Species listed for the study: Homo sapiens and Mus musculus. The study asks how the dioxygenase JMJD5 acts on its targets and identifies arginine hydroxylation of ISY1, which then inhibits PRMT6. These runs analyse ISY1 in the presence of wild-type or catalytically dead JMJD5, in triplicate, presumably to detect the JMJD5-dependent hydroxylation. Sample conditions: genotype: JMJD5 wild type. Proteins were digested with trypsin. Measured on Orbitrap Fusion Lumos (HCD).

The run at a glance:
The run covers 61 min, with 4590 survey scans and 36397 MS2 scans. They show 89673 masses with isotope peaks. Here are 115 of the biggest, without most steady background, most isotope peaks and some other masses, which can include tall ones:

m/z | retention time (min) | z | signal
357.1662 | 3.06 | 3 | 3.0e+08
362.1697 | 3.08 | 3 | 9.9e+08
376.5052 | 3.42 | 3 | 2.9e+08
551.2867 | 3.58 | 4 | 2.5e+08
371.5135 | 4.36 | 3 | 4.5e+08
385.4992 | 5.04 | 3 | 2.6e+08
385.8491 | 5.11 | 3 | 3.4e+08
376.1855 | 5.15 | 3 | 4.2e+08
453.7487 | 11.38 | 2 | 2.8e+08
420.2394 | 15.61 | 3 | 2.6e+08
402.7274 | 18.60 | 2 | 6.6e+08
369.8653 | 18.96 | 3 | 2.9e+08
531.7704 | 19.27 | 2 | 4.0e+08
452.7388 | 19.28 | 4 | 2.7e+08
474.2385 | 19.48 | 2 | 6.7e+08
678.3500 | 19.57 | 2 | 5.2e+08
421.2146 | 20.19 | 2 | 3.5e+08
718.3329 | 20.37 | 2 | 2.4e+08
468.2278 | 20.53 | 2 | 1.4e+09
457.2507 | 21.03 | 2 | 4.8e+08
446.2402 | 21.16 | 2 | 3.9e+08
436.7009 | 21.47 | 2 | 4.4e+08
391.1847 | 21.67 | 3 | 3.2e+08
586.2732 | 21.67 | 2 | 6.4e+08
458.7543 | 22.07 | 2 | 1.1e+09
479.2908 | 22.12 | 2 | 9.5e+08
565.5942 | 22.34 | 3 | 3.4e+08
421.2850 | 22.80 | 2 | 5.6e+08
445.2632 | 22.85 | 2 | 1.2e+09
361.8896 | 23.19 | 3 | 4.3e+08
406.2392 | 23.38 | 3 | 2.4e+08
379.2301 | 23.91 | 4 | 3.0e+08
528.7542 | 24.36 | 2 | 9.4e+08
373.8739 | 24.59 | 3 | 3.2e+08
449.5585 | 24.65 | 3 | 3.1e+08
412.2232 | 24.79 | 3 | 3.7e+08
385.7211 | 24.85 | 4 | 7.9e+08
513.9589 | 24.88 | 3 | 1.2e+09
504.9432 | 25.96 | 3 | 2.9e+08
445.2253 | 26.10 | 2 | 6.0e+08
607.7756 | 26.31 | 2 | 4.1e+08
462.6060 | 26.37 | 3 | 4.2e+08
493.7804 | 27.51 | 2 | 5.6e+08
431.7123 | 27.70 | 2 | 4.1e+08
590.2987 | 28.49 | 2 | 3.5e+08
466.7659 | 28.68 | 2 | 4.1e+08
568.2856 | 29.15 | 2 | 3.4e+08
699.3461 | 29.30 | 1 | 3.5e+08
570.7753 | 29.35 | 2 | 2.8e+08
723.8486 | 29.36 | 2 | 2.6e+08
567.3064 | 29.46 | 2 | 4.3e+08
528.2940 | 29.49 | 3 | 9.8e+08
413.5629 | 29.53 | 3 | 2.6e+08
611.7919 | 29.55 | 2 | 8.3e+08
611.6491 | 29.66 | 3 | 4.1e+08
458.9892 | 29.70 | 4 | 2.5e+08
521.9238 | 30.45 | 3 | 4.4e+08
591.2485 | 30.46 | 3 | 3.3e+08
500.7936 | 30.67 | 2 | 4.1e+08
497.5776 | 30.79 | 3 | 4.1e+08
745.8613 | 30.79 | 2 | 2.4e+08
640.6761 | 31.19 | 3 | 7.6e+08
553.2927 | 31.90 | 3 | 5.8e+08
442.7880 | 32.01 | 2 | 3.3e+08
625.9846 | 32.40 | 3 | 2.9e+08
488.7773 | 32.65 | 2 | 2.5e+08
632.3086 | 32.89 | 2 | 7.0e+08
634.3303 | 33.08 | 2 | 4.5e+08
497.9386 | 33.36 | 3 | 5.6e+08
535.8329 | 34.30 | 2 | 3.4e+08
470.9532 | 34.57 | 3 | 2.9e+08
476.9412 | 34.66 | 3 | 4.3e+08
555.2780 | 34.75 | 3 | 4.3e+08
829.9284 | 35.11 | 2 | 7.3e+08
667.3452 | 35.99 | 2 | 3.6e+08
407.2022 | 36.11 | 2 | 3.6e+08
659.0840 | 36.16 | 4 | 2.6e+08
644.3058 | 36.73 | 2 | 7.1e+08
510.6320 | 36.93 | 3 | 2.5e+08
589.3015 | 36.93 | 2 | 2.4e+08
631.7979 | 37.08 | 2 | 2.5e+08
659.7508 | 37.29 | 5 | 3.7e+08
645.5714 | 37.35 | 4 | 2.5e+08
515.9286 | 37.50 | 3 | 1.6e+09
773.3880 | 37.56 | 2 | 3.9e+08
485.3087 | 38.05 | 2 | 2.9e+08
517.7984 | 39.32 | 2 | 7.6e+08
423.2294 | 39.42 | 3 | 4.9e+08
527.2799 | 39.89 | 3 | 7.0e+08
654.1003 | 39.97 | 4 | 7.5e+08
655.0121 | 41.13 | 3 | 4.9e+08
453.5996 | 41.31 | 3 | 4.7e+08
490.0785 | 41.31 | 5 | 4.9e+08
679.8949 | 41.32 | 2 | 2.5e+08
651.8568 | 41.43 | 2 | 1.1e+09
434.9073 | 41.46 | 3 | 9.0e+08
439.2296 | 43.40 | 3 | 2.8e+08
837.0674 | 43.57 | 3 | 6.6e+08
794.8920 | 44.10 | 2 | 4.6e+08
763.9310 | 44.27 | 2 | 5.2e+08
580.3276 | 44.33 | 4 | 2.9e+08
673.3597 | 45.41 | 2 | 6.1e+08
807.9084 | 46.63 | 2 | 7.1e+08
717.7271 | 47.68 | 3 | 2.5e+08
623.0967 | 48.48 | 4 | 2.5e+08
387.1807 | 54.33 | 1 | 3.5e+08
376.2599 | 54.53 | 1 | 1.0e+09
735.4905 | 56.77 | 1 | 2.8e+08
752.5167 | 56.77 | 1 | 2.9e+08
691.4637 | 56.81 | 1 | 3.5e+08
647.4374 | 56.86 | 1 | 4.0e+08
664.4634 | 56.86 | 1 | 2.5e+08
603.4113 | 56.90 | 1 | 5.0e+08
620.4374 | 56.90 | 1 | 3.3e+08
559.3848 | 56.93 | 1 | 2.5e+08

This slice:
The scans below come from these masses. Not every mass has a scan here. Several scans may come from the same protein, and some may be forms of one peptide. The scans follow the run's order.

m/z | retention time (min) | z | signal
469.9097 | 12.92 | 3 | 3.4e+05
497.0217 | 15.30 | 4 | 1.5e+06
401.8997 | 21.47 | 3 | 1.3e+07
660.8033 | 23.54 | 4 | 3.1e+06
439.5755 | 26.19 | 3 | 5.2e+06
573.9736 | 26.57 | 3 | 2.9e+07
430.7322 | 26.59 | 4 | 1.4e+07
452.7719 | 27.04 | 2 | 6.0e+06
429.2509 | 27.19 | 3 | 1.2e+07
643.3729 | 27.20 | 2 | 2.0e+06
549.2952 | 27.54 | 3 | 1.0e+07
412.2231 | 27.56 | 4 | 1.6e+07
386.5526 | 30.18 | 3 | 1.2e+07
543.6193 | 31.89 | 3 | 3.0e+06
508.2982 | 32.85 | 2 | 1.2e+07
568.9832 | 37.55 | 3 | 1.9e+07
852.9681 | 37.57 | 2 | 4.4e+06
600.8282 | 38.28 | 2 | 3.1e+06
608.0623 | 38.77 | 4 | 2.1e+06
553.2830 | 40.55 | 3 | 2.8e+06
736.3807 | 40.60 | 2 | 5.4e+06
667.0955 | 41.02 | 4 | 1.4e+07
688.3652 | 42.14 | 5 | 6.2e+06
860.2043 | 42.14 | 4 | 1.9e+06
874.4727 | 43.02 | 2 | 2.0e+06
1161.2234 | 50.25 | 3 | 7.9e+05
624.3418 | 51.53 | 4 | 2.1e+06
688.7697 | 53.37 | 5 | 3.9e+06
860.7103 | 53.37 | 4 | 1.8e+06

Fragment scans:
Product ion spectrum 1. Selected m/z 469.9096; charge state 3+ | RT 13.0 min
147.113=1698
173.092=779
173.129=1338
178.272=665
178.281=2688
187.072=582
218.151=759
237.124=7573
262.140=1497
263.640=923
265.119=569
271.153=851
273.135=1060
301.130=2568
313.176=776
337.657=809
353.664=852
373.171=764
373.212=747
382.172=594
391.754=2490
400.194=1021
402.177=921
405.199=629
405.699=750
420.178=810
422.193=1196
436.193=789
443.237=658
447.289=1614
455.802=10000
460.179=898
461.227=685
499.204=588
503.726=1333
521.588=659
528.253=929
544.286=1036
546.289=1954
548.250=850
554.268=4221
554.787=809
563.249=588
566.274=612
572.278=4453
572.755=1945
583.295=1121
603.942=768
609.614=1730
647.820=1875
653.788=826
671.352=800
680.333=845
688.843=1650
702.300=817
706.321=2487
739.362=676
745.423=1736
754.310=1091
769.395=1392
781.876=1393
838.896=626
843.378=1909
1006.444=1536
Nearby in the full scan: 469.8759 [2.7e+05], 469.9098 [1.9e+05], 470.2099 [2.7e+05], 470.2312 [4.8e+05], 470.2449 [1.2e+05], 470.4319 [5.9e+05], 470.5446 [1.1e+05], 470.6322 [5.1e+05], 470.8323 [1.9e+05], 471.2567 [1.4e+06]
Candidate: LGEAEYPHHRAK (confidence 90%)
Explained peaks: 147.113 (y1), 218.151 (y2), 373.212 (y6++), 554.787 (y9++), 647.820 (y11++), 745.423 (y6)

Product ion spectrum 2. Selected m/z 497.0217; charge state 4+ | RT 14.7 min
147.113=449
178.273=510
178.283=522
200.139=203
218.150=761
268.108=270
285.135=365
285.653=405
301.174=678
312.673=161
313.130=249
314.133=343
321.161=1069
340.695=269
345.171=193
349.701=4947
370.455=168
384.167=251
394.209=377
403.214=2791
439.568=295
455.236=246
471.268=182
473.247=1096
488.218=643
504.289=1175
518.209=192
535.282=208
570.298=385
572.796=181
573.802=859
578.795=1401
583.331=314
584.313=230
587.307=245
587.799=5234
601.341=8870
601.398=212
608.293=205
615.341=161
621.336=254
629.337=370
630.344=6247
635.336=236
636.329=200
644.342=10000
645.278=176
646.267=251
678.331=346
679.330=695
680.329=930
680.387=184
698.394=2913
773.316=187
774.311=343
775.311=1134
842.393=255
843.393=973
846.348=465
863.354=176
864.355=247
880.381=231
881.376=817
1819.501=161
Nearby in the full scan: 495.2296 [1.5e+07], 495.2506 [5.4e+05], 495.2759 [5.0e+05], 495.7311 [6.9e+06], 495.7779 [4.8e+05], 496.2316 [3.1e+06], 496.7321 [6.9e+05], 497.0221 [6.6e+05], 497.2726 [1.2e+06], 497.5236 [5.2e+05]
Candidate: RLNSASQRSSSLPPSNRK (confidence 90%)
Explained peaks: 147.113 (y1), 301.174 (y5++), 340.695 (y6-H2O++), 349.701 (y6++), 455.236 (PSNR internal), 471.268 (b4), 504.289 (y4), 535.282 (b10-H2O++), 578.795 (b11-H2O++), 583.331 (y5-H2O), 584.313 (y5-NH3), 587.799 (b11++), 601.341 (y5), 629.337 (b6), 635.336 (b12-H2O++), 644.342 (b12++), 680.387 (y6-H2O), 698.394 (y6)

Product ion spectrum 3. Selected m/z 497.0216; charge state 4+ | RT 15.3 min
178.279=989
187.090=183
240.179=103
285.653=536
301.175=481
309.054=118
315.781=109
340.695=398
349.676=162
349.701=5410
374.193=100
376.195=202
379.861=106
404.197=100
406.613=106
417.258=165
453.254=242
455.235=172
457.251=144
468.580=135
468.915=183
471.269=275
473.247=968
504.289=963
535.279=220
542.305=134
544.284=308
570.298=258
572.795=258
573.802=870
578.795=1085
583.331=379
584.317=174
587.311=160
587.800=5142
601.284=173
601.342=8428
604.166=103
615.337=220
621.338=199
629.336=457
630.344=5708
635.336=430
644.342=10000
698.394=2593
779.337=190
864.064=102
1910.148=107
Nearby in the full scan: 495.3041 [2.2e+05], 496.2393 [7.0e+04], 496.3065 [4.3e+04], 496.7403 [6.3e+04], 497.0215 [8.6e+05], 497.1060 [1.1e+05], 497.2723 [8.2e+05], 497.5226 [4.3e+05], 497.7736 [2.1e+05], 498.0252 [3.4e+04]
The same precursor as scan 2. Shared peaks include that scan's b6, b11++, b12++, y4, y5, y5++, y6 and y6++.
Candidate: RLNSASQRSSSLPPSNRK (confidence 99%)
Explained peaks: 301.175 (y5++), 340.695 (y6-H2O++), 349.701 (y6++), 417.258 (y3), 453.254 (b4-H2O), 455.235 (PSNR internal), 457.251 (b8++), 471.269 (b4), 504.289 (y4), 535.279 (b10-H2O++), 542.305 (b5), 544.284 (b10++), 578.795 (b11-H2O++), 583.331 (y5-H2O), 584.317 (y5-NH3), 587.800 (b11++), 601.342 (y5), 629.336 (b6), 635.336 (b12-H2O++), 644.342 (b12++), 698.394 (y6)

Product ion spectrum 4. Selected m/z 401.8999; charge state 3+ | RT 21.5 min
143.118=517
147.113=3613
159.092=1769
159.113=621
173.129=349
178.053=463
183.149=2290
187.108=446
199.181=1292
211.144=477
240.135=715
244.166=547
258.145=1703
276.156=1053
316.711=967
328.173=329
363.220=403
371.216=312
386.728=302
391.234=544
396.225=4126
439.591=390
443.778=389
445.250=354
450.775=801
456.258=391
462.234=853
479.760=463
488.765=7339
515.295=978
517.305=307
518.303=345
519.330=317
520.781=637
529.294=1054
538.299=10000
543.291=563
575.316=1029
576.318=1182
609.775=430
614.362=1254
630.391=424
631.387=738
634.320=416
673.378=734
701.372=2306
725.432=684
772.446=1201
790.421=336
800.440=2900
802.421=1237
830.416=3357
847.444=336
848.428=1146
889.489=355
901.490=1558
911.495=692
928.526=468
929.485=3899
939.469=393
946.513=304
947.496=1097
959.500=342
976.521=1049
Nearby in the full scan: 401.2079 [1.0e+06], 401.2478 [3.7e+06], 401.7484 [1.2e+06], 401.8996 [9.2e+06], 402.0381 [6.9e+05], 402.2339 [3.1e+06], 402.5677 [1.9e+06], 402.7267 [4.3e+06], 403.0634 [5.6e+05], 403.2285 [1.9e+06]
Candidate: KVSVRTAWEK (confidence 99%)
Explained peaks: 147.113 (y1), 159.092 (Imm-W), 159.113 (VS-CO internal), 187.108 (VS internal), 211.144 (b2-NH3), 258.145 (y2-H2O), 276.156 (y2), 363.220 (b7-NH3++), 396.225 (precursor-NH3+++), 445.250 (y7++), 456.258 (b8-NH3++), 462.234 (y3), 479.760 (y8-H2O++), 488.765 (y8++), 520.781 (b9-NH3++), 529.294 (b9++), 538.299 (y9++), 634.320 (y5), 725.432 (b7-NH3), 790.421 (y6), 889.489 (y7), 959.500 (y8-NH3), 976.521 (y8)

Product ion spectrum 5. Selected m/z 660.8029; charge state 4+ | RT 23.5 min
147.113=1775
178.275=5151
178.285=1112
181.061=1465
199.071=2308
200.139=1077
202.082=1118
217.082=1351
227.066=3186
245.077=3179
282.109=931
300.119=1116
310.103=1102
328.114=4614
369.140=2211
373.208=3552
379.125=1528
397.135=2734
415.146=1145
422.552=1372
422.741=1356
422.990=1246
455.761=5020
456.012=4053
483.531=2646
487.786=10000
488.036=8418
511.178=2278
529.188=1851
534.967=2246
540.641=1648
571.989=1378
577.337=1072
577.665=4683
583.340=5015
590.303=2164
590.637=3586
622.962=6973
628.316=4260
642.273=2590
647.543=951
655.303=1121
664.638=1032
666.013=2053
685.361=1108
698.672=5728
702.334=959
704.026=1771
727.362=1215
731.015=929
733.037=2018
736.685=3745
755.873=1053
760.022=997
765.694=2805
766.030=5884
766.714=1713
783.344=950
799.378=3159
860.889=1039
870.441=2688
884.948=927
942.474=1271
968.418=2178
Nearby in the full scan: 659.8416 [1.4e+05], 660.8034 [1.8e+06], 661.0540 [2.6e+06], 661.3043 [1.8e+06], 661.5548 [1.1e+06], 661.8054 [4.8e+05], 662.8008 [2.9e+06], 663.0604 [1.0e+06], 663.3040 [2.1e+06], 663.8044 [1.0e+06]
Candidate: EDTSNINPRQTETSVNASRS(ph)PEK (confidence 65%) or EDTSNINPRQTETSVNAS(ph)RSPEK (confidence 15%)
Explained peaks for the first candidate: 147.113 (y1), 217.082 (a2), 227.066 (b2-H2O), 245.077 (b2), 328.114 (b3-H2O), 373.208 (y3), 415.146 (b4-H2O), 529.188 (b5-H2O), 622.962 (y16+++), 642.273 (b6-H2O), 685.361 (y6-H3PO4), 698.672 (y18+++), 736.685 (y19+++), 765.694 (y20+++), 766.030 (y20+++ isotope), 783.344 (y6), 799.378 (y21+++), 870.441 (y8-H3PO4), 884.948 (y16-H3PO4++), 968.418 (y8)

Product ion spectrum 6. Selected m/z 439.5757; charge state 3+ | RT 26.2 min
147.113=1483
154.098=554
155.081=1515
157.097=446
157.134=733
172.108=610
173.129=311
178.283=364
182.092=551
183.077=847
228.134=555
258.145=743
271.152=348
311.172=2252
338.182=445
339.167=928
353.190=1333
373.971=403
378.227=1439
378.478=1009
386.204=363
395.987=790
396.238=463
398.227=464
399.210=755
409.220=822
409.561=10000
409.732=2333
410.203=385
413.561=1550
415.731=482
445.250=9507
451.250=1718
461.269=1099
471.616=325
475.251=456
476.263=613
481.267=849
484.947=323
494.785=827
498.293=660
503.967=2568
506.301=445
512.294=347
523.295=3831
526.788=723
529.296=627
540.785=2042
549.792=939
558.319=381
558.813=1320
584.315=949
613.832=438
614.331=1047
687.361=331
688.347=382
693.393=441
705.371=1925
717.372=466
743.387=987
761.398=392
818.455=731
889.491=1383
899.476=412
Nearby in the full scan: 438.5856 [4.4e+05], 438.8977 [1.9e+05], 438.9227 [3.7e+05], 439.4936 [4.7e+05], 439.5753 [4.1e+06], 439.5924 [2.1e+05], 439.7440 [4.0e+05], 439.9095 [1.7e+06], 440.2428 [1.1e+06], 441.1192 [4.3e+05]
Candidate: no confident match

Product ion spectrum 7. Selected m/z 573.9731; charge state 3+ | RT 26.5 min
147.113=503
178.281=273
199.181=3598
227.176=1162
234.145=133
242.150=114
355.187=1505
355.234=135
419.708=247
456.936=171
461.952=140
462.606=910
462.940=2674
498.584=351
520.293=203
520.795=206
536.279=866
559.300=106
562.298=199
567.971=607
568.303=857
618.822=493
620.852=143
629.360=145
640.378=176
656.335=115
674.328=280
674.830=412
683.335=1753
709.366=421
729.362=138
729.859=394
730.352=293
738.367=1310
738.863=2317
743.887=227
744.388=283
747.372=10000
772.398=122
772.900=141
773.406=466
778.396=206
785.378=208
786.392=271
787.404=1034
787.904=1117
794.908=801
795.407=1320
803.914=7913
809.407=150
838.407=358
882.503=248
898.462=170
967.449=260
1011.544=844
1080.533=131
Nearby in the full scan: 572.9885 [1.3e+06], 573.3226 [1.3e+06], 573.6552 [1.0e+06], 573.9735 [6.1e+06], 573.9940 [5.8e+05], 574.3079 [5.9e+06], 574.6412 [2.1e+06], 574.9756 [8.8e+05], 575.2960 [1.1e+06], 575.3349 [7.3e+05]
Candidate: ILQERIEEMRTSSK (confidence 99%)
Explained peaks: 147.113 (y1), 199.181 (a2), 227.176 (b2), 234.145 (y2), 242.150 (LQ internal), 355.187 (y6++), 355.234 (b3), 419.708 (y7++), 498.584 (y12+++), 536.279 (y13+++), 567.971 (precursor-H2O+++), 568.303 (precursor-NH3+++), 618.822 (y10++), 640.378 (b5), 674.830 (y11-NH3++), 709.366 (y6), 738.367 (y12-H2O++), 738.863 (y12-NH3++), 743.887 (b12++), 744.388 (b12++ isotope), 747.372 (y12++), 778.396 (b13-H2O++), 787.404 (b13++), 787.904 (b13++ isotope), 794.908 (y13-H2O++), 795.407 (y13-NH3++), 803.914 (y13++), 838.407 (y7), 882.503 (b7), 967.449 (y8), 1011.544 (b8), 1080.533 (y9)

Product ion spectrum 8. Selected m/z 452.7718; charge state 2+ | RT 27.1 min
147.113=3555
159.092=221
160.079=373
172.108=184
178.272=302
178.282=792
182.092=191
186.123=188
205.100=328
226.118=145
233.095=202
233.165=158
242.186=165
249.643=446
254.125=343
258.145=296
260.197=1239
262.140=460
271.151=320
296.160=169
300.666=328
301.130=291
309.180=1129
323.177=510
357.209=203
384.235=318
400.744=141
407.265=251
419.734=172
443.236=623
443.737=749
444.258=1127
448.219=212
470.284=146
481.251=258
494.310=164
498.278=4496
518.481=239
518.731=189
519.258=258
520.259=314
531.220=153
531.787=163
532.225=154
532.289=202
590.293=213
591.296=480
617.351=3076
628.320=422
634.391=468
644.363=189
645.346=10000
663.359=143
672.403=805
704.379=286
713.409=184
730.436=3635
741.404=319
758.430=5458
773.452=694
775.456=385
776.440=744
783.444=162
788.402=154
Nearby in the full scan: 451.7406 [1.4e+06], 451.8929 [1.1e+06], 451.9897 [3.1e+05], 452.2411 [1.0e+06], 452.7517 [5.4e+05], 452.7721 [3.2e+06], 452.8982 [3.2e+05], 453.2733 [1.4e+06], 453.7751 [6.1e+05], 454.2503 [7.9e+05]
Candidate: NRLNFLK (confidence 95%)
Explained peaks: 147.113 (y1), 242.186 (y2-H2O), 249.643 (b4++), 254.125 (b2-NH3), 260.197 (y2), 271.151 (b2), 323.177 (b5++), 384.235 (b3), 407.265 (y3), 444.258 (precursor-NH3++), 470.284 (a4), 481.251 (b4-NH3), 498.278 (b4), 617.351 (a5), 628.320 (b5-NH3), 634.391 (y5), 645.346 (b5), 730.436 (a6), 741.404 (b6-NH3), 758.430 (b6)

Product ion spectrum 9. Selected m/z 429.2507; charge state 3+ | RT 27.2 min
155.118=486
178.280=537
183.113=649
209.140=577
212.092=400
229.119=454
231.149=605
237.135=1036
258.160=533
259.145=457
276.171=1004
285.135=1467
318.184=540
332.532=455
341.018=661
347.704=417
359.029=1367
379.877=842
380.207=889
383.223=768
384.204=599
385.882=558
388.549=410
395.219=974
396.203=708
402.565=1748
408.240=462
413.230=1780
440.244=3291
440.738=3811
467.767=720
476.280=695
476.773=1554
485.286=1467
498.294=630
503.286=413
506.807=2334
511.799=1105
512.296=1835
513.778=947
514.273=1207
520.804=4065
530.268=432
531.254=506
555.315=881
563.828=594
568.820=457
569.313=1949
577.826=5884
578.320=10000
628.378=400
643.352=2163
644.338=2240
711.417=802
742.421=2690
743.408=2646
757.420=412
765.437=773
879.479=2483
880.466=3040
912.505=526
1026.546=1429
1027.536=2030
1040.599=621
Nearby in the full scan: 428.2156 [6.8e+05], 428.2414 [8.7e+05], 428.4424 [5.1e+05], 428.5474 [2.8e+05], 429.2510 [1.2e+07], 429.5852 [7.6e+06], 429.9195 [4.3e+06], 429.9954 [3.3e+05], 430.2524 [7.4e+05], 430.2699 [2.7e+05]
Candidate: KFHVLRTSANL (confidence 99%)
Explained peaks: 229.119 (y2-NH3), 258.160 (b2-H2O), 259.145 (b2-NH3), 276.171 (b2), 384.204 (FHV internal), 395.219 (b3-H2O), 396.203 (b3-NH3), 413.230 (b3), 476.280 (b8-H2O++), 476.773 (b8-NH3++), 485.286 (b8++), 511.799 (b9-H2O++), 512.296 (b4), 520.804 (b9++), 568.820 (b10-H2O++), 569.313 (b10-NH3++), 577.826 (b10++), 643.352 (y6-H2O), 644.338 (y6-NH3), 757.420 (y7-NH3), 1040.599 (b9)

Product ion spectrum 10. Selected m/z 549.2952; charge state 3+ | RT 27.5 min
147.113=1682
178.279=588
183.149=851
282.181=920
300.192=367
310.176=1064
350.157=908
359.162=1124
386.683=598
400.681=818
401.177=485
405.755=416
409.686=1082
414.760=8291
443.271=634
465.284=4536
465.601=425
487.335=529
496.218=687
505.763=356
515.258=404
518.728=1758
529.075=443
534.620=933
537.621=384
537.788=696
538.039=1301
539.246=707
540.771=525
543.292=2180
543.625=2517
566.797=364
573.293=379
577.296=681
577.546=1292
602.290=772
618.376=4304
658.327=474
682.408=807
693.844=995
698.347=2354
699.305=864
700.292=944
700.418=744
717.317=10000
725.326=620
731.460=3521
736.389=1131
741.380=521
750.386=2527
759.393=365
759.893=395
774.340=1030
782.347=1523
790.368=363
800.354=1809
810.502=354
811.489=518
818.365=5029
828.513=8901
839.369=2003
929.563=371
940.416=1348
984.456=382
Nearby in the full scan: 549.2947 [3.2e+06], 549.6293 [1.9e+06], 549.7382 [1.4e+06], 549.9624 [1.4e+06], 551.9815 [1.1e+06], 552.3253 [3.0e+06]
Candidate: QRETSDTPIMRALK (confidence 99%)
Explained peaks: 147.113 (y1), 350.157 (b6-H2O++), 359.162 (b6++), 400.681 (b7-H2O++), 401.177 (b7-NH3++), 409.686 (b7++), 414.760 (y7++), 465.284 (y8++), 487.335 (y4), 515.258 (b4), 543.292 (precursor-H2O+++), 543.625 (precursor-NH3+++), 602.290 (b5), 618.376 (y5), 658.327 (b11++), 682.408 (PIMRAL internal), 693.844 (b12++), 699.305 (b6-H2O), 700.292 (b6-NH3), 717.317 (b6), 731.460 (y6), 741.380 (b13-H2O++), 750.386 (b13++), 790.368 (a7), 800.354 (b7-H2O), 811.489 (y7-NH3), 818.365 (b7), 828.513 (y7), 929.563 (y8)

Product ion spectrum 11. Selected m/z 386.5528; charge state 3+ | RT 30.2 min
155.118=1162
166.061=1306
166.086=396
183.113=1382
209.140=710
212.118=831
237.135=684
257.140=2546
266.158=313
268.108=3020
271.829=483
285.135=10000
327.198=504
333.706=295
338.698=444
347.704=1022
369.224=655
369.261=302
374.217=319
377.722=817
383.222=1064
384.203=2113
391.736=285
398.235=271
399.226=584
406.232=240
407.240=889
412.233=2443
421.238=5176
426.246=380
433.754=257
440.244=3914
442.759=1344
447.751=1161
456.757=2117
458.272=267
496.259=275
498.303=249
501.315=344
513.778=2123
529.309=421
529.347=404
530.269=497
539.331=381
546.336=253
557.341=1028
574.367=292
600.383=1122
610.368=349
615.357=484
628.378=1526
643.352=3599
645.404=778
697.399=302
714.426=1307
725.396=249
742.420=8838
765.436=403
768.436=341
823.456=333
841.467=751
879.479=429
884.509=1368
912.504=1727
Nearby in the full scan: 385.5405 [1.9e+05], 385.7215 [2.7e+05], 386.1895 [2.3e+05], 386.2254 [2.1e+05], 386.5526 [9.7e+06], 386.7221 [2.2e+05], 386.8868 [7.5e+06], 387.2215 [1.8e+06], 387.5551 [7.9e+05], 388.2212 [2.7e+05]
Relative to scan 9, the neutral mass is about 128.09 Da lighter. Moved by the same mass, divided by the ion's charge: that scan's b3 to 285.135 (b2 here), b4 to 384.203 (b3 here), b8++ to 421.238 (b7++ here), b9 to 912.504 (b8 here), b9++ to 456.757 (b8++ here).
Candidate: FHVLRTSANL (confidence 99%)
Explained peaks: 209.140 (HV-CO internal), 237.135 (HV internal), 257.140 (a2), 285.135 (b2), 327.198 (b5++), 369.261 (VLR internal), 377.722 (b6++), 384.203 (b3), 412.233 (b7-H2O++), 421.238 (b7++), 447.751 (b8-H2O++), 456.757 (b8++), 458.272 (LRTS internal), 513.778 (b9++), 643.352 (y6-H2O), 823.456 (b7-H2O), 841.467 (b7), 884.509 (a8), 912.504 (b8)

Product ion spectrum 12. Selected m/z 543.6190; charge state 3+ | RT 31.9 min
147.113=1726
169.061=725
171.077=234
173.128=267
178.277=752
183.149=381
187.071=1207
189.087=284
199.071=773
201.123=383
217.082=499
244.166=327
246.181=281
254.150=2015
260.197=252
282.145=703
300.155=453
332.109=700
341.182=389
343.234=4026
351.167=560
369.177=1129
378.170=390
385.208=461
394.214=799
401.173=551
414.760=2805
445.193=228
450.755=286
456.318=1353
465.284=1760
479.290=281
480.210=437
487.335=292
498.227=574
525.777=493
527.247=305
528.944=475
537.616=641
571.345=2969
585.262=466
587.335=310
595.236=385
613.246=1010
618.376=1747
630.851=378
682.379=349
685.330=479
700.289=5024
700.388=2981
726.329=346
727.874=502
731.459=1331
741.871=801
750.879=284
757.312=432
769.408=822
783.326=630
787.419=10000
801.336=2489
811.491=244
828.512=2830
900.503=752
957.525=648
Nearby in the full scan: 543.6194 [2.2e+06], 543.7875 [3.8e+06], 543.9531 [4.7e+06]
Relative to scan 10, this peptide measures about 17.03 Da lighter. The peaks in common include that scan's y1, y4, y5, y6, y7, y7++ and y8++. Shifted by that mass, divided by the ion's charge: that scan's b4 to 498.227, b5 to 585.262, b6 to 700.289, b7 to 801.336, b7++ to 401.173.
Candidate: (pyro)-QRETSDTPIMRALK (confidence 99%)
Explained peaks: 147.113 (y1), 260.197 (y2), 401.173 (b7++), 414.760 (y7++), 465.284 (y8++), 487.335 (y4), 498.227 (b4), 537.616 (precursor-H2O+++), 585.262 (b5), 618.376 (y5), 685.330 (b12++), 700.289 (b6), 731.459 (y6), 741.871 (b13++), 783.326 (b7-H2O), 801.336 (b7), 811.491 (y7-NH3), 828.512 (y7)
Another precursor seems to contribute: EGISEDLPVK [z=2] - 187.071 (b2), 246.181 (y2), 300.155 (b3), 343.234 (y3), 456.318 (y4), 571.345 (y5), 700.388 (y6), 787.419 (y7), 900.503 (y8), 957.525 (y9)

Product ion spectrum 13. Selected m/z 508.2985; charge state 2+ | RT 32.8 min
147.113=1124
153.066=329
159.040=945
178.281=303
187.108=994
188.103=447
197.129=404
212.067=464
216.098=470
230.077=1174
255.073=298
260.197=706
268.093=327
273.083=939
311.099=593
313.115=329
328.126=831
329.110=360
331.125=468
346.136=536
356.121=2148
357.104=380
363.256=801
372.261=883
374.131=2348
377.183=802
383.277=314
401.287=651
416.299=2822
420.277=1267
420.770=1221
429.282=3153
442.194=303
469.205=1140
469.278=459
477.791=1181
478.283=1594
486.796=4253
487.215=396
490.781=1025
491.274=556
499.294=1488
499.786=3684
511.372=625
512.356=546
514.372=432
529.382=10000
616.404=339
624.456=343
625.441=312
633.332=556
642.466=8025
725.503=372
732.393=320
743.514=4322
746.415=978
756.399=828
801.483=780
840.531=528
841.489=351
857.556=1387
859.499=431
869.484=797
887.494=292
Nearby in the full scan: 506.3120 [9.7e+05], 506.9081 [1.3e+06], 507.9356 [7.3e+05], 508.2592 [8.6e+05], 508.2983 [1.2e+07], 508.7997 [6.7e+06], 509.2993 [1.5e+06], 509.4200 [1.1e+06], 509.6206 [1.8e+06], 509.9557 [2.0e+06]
Candidate: (carb)-DNTIIRLK (confidence 90%)
Explained peaks: 147.113 (y1), 159.040 (b1), 188.103 (NT-CO internal), 216.098 (NT internal), 255.073 (b2-H2O), 260.197 (y2), 273.083 (b2), 346.136 (a3), 356.121 (b3-H2O), 357.104 (b3-NH3), 363.256 (y6-H2O++), 372.261 (y6++), 374.131 (b3), 383.277 (IIR internal), 416.299 (y3), 420.277 (y7-H2O++), 420.770 (y7-NH3++), 429.282 (y7++), 469.205 (b4-H2O), 487.215 (b4), 499.294 (precursor-H2O++), 499.786 (precursor-NH3++), 511.372 (y4-H2O), 512.356 (y4-NH3), 529.382 (y4), 625.441 (y5-NH3), 642.466 (y5), 725.503 (y6-H2O), 743.514 (y6), 756.399 (b6), 840.531 (y7-NH3), 841.489 (a7), 857.556 (y7), 869.484 (b7)

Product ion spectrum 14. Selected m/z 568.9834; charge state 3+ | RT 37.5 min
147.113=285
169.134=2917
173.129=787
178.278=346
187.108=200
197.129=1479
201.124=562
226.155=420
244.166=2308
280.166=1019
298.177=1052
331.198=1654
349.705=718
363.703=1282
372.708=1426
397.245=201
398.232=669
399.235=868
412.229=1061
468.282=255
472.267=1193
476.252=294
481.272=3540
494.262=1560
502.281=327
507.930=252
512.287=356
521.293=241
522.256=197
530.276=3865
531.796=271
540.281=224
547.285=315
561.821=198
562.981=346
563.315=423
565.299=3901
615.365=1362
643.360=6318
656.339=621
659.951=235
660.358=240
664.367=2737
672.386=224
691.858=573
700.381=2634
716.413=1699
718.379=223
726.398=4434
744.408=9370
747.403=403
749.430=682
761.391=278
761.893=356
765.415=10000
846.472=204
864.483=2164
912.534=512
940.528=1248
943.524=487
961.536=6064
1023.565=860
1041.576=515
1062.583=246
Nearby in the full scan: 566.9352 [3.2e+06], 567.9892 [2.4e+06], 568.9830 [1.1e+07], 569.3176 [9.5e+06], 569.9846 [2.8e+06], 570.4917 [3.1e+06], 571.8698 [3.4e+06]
Candidate: REIMLTPVTVAYSPK (confidence 99%)
Explained peaks: 147.113 (y1), 169.134 (PV-CO internal), 173.129 (VT-CO internal), 197.129 (PV internal), 201.124 (VT internal), 226.155 (y2-H2O), 244.166 (y2), 280.166 (TPV-H2O internal), 298.177 (TPV internal), 331.198 (y3), 363.703 (b6-H2O++), 372.708 (b6++), 397.245 (PVTV internal), 399.235 (b3), 412.229 (b7-H2O++), 468.282 (PVTVA internal), 472.267 (y9-H2O++), 476.252 (y4-H2O), 481.272 (y9++), 494.262 (y4), 502.281 (a4), 512.287 (b9-H2O++), 521.293 (b9++), 530.276 (b4), 531.796 (y10++), 547.285 (y5-H2O), 561.821 (b10-H2O++), 562.981 (precursor-H2O+++), 563.315 (precursor-H2O+++ isotope), 565.299 (y5), 615.365 (a5), 643.360 (b5), 664.367 (y6), 716.413 (a6), 726.398 (b6-H2O), 744.408 (b6), 747.403 (y7-H2O), 765.415 (y7), 846.472 (y8-H2O), 864.483 (y8), 912.534 (a8), 940.528 (b8), 943.524 (y9-H2O), 961.536 (y9), 1023.565 (b9-H2O), 1041.576 (b9), 1062.583 (y10)

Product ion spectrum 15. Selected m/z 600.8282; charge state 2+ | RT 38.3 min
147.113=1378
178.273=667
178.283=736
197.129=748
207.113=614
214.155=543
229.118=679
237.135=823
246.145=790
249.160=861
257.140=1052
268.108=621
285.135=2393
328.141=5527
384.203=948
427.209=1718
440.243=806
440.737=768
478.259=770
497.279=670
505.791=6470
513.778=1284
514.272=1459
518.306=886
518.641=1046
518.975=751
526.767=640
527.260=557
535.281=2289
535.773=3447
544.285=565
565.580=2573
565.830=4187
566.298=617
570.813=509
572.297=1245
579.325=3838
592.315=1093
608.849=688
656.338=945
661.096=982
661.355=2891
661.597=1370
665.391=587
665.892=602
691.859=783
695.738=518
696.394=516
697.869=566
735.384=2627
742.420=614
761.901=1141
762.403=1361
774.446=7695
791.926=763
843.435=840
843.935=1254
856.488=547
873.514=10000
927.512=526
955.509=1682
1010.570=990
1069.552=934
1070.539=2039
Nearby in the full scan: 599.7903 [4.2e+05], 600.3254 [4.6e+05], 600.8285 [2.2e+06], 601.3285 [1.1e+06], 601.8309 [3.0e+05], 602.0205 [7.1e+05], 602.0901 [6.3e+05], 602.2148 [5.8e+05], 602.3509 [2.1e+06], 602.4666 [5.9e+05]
Against scan 11, this peptide measures about 43.01 Da heavier. Moved by the same mass, divided by the ion's charge: that scan's b2 to 328.141, b3 to 427.209, b8 to 955.509, b8++ to 478.259, b9++ to 535.281.
Candidate: (carb)-FHVLRTSANL (confidence 85%)
Explained peaks: 229.118 (y2-NH3), 237.135 (HV internal), 246.145 (y2), 328.141 (b2), 427.209 (b3), 478.259 (b8++), 497.279 (y9-NH3++), 505.791 (y9++), 526.767 (b9-NH3++), 535.281 (b9++), 592.315 (precursor-NH3++), 696.394 (b5), 774.446 (y7), 856.488 (y8-NH3), 873.514 (y8), 927.512 (a8), 955.509 (b8), 1010.570 (y9), 1069.552 (b9)

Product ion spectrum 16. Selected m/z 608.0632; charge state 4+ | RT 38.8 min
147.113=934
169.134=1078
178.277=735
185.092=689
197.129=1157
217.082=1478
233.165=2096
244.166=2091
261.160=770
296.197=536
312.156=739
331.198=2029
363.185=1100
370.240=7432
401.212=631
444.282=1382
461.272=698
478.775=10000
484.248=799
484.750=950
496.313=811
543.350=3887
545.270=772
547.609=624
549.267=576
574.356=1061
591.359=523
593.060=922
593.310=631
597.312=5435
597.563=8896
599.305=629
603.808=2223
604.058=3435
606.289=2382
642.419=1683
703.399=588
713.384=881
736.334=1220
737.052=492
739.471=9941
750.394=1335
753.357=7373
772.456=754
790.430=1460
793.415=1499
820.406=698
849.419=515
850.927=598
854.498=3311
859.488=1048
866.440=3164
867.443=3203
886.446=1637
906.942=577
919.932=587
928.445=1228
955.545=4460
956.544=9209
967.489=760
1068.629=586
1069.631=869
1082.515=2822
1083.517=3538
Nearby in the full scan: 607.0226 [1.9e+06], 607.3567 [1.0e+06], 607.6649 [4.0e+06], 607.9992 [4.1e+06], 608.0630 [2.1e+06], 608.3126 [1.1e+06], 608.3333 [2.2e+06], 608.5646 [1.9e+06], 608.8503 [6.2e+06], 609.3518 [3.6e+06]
Candidate: (carb)-HARHIADLRAYYESEINSLK (confidence 30%)
Explained peaks: 147.113 (y1), 461.272 (y4), 545.270 (b4), 574.356 (y5), 603.808 (precursor-NH3++++), 604.058 (precursor-NH3++++ isotope), 703.399 (y6), 750.394 (y19+++), 790.430 (y7), 793.415 (y13++), 820.406 (b13++), 850.927 (y14++), 886.446 (y15++), 919.932 (b15-NH3++), 928.445 (b15++)

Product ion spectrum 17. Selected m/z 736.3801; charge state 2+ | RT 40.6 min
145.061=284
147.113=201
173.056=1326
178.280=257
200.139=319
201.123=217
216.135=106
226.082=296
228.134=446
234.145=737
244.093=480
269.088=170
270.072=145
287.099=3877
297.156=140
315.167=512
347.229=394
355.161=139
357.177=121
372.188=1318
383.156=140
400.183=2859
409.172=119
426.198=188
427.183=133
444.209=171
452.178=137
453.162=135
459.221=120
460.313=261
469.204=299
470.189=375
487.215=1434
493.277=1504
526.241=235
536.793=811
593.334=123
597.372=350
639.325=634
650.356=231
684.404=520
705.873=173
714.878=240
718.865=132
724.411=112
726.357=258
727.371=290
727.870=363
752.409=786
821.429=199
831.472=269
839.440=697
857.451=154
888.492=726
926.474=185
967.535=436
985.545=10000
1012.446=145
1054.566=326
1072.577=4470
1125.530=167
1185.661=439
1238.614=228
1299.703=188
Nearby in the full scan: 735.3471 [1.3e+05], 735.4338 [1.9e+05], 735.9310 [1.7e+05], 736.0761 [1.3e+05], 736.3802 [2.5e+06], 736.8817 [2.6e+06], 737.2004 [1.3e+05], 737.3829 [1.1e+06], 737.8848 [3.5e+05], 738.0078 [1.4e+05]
Candidate: (carb)-ENLSPGFSHLLSK (confidence 90%)
Explained peaks: 145.061 (a1), 147.113 (y1), 173.056 (b1), 200.139 (NL-CO internal), 201.123 (LS internal), 216.135 (y2-H2O), 228.134 (NL internal), 234.145 (y2), 269.088 (b2-H2O), 270.072 (b2-NH3), 287.099 (b2), 297.156 (NLS-H2O internal), 315.167 (NLS internal), 347.229 (y3), 372.188 (a3), 383.156 (b3-NH3), 400.183 (b3), 459.221 (a4), 460.313 (y4), 469.204 (b4-H2O), 470.189 (b4-NH3), 487.215 (b4), 493.277 (y9++), 526.241 (PGFSH internal), 536.793 (y10++), 593.334 (y11++), 597.372 (y5), 639.325 (PGFSHL internal), 650.356 (y12++), 684.404 (y6), 727.371 (precursor-H2O++), 727.870 (precursor-NH3++), 831.472 (y7), 888.492 (y8), 967.535 (y9-H2O), 985.545 (y9), 1012.446 (b9), 1054.566 (y10-H2O), 1072.577 (y10), 1125.530 (b10), 1185.661 (y11), 1238.614 (b11), 1299.703 (y12)

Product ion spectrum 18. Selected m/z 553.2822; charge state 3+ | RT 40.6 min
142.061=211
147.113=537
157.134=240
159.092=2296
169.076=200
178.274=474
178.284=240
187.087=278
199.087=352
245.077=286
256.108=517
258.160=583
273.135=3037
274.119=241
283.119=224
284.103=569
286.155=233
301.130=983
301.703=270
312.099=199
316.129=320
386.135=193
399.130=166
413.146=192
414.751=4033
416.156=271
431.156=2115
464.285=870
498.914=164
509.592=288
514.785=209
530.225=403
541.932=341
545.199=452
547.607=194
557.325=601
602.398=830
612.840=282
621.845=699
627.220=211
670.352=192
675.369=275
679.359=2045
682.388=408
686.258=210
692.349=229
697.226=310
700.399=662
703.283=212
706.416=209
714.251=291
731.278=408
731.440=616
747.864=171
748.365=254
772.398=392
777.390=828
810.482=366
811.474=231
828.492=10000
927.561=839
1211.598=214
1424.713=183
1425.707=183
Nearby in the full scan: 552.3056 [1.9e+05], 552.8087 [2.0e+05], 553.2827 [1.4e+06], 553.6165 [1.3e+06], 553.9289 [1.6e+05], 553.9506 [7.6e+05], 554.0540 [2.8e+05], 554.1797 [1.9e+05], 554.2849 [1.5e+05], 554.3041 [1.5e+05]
Candidate: NWDEWVPESRVLK (confidence 99%)
Explained peaks: 147.113 (y1), 159.092 (Imm-W), 245.077 (DE internal), 258.160 (WV-CO internal), 273.135 (a2), 283.119 (b2-H2O), 284.103 (b2-NH3), 286.155 (WV internal), 301.130 (b2), 301.703 (y5++), 316.129 (EW internal), 399.130 (b3-NH3), 413.146 (WDE-H2O internal), 414.751 (y7++), 416.156 (b3), 431.156 (WDE internal), 464.285 (y8++), 530.225 (DEWV internal), 545.199 (b4), 547.607 (precursor-NH3+++), 557.325 (y9++), 602.398 (y5), 612.840 (y10-H2O++), 621.845 (y10++), 670.352 (y11-H2O++), 679.359 (y11++), 682.388 (PESRVL internal), 703.283 (a5), 714.251 (b5-NH3), 731.278 (b5), 731.440 (y6), 772.398 (y12++), 810.482 (y7-H2O), 811.474 (y7-NH3), 828.492 (y7), 927.561 (y8)

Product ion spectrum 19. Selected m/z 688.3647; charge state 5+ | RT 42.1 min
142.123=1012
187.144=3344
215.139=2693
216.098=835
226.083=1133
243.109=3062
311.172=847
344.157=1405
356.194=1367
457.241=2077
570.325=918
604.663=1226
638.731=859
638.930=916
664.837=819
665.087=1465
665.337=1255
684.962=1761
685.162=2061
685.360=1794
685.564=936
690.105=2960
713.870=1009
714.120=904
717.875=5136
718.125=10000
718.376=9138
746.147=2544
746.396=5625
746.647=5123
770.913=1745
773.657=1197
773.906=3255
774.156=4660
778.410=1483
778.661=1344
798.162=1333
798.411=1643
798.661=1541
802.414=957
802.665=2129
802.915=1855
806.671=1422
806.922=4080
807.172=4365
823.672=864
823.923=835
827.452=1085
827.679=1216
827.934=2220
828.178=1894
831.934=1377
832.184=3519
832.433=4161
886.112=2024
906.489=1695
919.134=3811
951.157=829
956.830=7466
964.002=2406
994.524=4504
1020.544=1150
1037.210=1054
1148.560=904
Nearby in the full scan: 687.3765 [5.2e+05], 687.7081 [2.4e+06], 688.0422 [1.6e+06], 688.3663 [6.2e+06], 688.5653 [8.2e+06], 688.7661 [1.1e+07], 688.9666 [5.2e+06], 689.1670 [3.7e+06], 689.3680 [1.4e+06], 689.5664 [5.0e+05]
Candidate: ITNQILVDRC(cam)GQLDSALHEATSRVRTLENK (confidence 90%)
Explained peaks: 187.144 (a2), 215.139 (b2), 311.172 (b3-H2O), 344.157 (TNQ internal), 356.194 (NQI internal), 457.241 (b4), 570.325 (b5), 604.663 (y16+++), 684.962 (precursor-NH3^5), 685.162 (precursor-NH3^5 isotope), 685.360 (precursor-NH3^5 2nd isotope), 685.564 (precursor-NH3^5 3rd isotope), 770.913 (y13++), 827.452 (y14++), 886.112 (y23+++), 906.489 (y16++), 919.134 (y24+++), 956.830 (y25+++), 964.002 (y17++), 994.524 (y26+++), 1020.544 (y18++), 1037.210 (y27+++)

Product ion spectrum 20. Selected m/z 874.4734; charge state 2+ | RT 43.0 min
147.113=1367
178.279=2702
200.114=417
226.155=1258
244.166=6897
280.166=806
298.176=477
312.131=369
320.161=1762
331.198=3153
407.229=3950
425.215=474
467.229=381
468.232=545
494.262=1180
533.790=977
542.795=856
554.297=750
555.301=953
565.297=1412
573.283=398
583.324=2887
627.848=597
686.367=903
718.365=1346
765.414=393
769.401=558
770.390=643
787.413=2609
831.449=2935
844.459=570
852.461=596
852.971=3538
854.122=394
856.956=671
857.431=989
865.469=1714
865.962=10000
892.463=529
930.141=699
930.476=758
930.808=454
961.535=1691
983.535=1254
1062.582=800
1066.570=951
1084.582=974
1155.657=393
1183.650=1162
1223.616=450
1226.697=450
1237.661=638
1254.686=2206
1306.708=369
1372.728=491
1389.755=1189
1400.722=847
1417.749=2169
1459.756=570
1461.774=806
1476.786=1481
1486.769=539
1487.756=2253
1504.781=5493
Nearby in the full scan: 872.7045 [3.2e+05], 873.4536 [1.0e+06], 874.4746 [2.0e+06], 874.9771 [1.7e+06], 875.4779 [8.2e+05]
Candidate: (carb)-REIMLTPVTVAYSPK (confidence 50%)
Explained peaks: 147.113 (y1), 200.114 (b1), 226.155 (y2-H2O), 244.166 (y2), 280.166 (TPV-H2O internal), 298.176 (TPV internal), 312.131 (b2-NH3), 331.198 (y3), 425.215 (b3-NH3), 494.262 (y4), 533.790 (b9-H2O++), 542.795 (b9++), 565.297 (y5), 573.283 (b4), 583.324 (b10-H2O++), 627.848 (b11++), 686.367 (b5), 765.414 (y7), 769.401 (b6-H2O), 770.390 (b6-NH3), 787.413 (b6), 865.469 (precursor-H2O++), 865.962 (precursor-NH3++), 961.535 (y9), 983.535 (b8), 1062.582 (y10), 1066.570 (b9-H2O), 1084.582 (b9), 1155.657 (a10), 1183.650 (b10), 1226.697 (a11), 1237.661 (b11-NH3), 1254.686 (b11), 1306.708 (y12), 1389.755 (a12), 1400.722 (b12-NH3), 1417.749 (b12), 1476.786 (a13), 1486.769 (b13-H2O), 1487.756 (b13-NH3), 1504.781 (b13)

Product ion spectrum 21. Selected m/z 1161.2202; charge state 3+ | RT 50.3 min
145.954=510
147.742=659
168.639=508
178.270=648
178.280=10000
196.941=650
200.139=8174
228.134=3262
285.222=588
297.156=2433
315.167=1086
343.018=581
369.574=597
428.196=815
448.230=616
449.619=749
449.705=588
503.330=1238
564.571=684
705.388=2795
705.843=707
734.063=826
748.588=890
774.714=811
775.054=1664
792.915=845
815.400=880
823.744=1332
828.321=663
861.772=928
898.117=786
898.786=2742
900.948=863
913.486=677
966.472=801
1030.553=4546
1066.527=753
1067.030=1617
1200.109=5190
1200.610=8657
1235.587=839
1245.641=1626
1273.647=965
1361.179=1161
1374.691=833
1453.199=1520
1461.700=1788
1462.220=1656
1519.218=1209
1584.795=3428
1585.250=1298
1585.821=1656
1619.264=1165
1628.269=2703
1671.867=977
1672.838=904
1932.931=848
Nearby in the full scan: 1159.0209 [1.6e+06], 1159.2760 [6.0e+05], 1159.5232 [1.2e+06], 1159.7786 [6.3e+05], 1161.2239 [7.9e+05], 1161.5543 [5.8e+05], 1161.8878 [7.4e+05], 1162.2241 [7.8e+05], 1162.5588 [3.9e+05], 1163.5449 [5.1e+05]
Candidate: NISMNSDSSFPGISIMESPLESQPLDSDRSIK (confidence 90%)
Explained peaks: 200.139 (a2), 228.134 (b2), 297.156 (b3-H2O), 315.167 (b3), 428.196 (b4-H2O), 503.330 (y4), 705.388 (y6), 792.915 (y14++), 900.948 (y16++), 966.472 (y17++), 1030.553 (y9), 1066.527 (y19++), 1067.030 (y19++ isotope), 1200.109 (y22++), 1200.610 (y22++ isotope), 1245.641 (y11), 1273.647 (y23++), 1374.691 (y12), 1453.199 (y27-NH3++), 1461.700 (y27++), 1619.264 (y30-NH3++), 1671.867 (y15)

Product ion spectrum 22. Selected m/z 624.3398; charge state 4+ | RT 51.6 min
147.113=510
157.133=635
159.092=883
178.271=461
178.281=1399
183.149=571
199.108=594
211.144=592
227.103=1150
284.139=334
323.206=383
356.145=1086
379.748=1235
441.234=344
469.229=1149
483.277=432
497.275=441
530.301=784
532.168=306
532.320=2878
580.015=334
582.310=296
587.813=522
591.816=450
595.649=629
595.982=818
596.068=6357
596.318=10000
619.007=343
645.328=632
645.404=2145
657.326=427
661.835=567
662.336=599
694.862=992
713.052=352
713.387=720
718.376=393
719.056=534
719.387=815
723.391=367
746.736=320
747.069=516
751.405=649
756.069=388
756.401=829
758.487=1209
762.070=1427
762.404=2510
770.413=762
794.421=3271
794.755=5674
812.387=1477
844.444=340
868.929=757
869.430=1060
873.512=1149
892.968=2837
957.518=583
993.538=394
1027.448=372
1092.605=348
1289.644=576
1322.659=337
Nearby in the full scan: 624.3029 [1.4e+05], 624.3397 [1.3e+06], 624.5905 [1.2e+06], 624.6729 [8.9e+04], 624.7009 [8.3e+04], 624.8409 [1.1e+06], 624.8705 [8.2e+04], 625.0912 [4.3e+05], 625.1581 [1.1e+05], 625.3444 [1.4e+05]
Candidate: IPEELKPWLVDDWDLITRQK (confidence 99%)
Explained peaks: 147.113 (y1), 159.092 (Imm-W), 183.149 (a2), 211.144 (b2), 323.206 (y5++), 356.145 (PEE internal), 379.748 (y6++), 441.234 (a4), 469.229 (b4), 497.275 (b8++), 530.301 (y8++), 532.168 (DDWD internal), 532.320 (y4), 582.310 (b5), 587.813 (y9++), 595.649 (y14+++), 595.982 (y14+++ isotope), 596.068 (y19++++), 596.318 (y19++++ isotope), 645.328 (y10++), 645.404 (y5), 694.862 (y11++), 718.376 (b12++), 719.056 (y17+++), 719.387 (y17+++ isotope), 751.405 (y12++), 758.487 (y6), 762.070 (y18+++), 762.404 (y18+++ isotope), 794.421 (y19+++), 794.755 (y19+++ isotope), 844.444 (y13++), 868.929 (b14++), 869.430 (b14++ isotope), 873.512 (y7), 892.968 (y14++), 993.538 (b8), 1289.644 (y10)

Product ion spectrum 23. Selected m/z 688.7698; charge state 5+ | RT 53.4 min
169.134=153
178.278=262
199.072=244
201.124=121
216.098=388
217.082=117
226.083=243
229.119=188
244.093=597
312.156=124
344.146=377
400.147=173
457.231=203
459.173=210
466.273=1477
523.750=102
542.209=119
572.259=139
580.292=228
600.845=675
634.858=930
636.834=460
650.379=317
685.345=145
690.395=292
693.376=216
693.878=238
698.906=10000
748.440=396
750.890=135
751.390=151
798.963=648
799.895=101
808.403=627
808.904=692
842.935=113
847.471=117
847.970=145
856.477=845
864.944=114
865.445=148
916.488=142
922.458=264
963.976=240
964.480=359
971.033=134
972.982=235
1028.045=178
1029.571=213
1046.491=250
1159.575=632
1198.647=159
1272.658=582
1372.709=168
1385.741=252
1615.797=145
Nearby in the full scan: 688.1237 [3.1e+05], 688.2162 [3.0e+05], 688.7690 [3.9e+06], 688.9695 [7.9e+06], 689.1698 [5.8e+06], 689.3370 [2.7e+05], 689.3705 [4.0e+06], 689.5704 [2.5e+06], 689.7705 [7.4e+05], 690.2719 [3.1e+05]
Candidate: NESSPIRFDILLDDLDTVPVSTLQRTNPRK (confidence 90%)
Explained peaks: 199.072 (ES-H2O internal), 201.124 (TV internal), 216.098 (a2), 217.082 (ES internal), 226.083 (b2-H2O), 229.119 (DI internal), 244.093 (b2), 344.146 (LDD internal), 400.147 (b4-H2O), 457.231 (b8-H2O++), 459.173 (DDLD internal), 466.273 (y12+++), 523.750 (b9++), 580.292 (b10++), 600.845 (y10++), 636.834 (b11++), 650.379 (y11++), 690.395 (y12-NH3++), 693.376 (b12++), 693.878 (b12++ isotope), 698.906 (y12++), 748.440 (y13++), 750.890 (b13++), 751.390 (b13++ isotope), 798.963 (y14++), 799.895 (b14-NH3++), 808.403 (b14++), 808.904 (b14++ isotope), 847.471 (y15-H2O++), 847.970 (y15-NH3++), 856.477 (y15++), 864.944 (b15++), 865.445 (b15++ isotope), 922.458 (b16++), 963.976 (b17-H2O++), 964.480 (b17-H2O++ isotope), 972.982 (b17++), 1028.045 (y18++), 1046.491 (b9), 1159.575 (b10), 1272.658 (b11), 1385.741 (b12), 1615.797 (b14)

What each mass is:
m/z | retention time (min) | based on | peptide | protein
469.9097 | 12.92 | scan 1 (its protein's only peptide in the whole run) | LGEAEYPHHRAK | JADE3 (rests on one peptide)
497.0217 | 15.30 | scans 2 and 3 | RLNSASQRSSSLPPSNRK | MPHOSPH9
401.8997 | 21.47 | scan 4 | KVSVRTAWEK | MPHOSPH9
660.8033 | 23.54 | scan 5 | EDTSNINPRQTETSVNASRS(ph)PEK (uncertain) | MPHOSPH9, if the peptide is right
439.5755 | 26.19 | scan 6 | no label | -
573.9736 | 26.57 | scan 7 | ILQERIEEMRTSSK | MPHOSPH9
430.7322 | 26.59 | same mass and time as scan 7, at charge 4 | ILQERIEEMRTSSK | MPHOSPH9
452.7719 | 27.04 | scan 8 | NRLNFLK | CSN1S2 of Bos taurus, a contaminant
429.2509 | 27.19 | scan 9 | KFHVLRTSANL | MPHOSPH9
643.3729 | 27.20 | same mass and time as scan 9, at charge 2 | KFHVLRTSANL | MPHOSPH9
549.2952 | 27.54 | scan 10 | QRETSDTPIMRALK | MPHOSPH9
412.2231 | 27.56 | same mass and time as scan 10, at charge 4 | QRETSDTPIMRALK | MPHOSPH9
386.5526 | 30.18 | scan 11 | FHVLRTSANL | MPHOSPH9
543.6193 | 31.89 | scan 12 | (pyro)-QRETSDTPIMRALK | MPHOSPH9
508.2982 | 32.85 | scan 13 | (carb)-DNTIIRLK | MPHOSPH9
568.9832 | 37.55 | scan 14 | REIMLTPVTVAYSPK | MPHOSPH9
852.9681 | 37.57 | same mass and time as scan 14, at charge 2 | REIMLTPVTVAYSPK | MPHOSPH9
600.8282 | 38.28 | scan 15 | (carb)-FHVLRTSANL | MPHOSPH9
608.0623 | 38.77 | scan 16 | (carb)-HARHIADLRAYYESEINSLK (only a guess) | MPHOSPH9, if the peptide is right
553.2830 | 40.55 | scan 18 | NWDEWVPESRVLK | a variant or close relative of MORF4L1
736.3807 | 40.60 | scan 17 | (carb)-ENLSPGFSHLLSK | MPHOSPH9
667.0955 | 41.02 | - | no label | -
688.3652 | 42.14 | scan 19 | ITNQILVDRC(cam)GQLDSALHEATSRVRTLENK | MPHOSPH9
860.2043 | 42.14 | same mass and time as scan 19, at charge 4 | ITNQILVDRC(cam)GQLDSALHEATSRVRTLENK | MPHOSPH9
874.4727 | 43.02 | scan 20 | (carb)-REIMLTPVTVAYSPK (only a guess) | MPHOSPH9, if the peptide is right
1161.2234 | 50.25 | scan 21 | NISMNSDSSFPGISIMESPLESQPLDSDRSIK | MASTL
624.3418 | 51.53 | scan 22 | IPEELKPWLVDDWDLITRQK | MORF4L1
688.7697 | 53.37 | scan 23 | NESSPIRFDILLDDLDTVPVSTLQRTNPRK | MPHOSPH9
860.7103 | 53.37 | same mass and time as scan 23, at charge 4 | NESSPIRFDILLDDLDTVPVSTLQRTNPRK | MPHOSPH9

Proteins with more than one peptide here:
- Scans 2, 3, 4, 7, 9, 10, 11, 12, 13, 14, 15, 17, 19 and 23: 11 peptides of M-phase phosphoprotein 9 (MPHOSPH9, Q99550). These scans cover residues 638-667, 691-704, 707-714, 887-900, 948-965, 972-986, 991-1033, 1072-1081 and 1173-1183 of its 1183 residues. Scans 5, 16 and 20 may belong here too.
- Scans 18 and 22: 2 peptides of Mortality factor 4-like protein 1 (MORF4L1, Q9UBU8) or of its close relatives.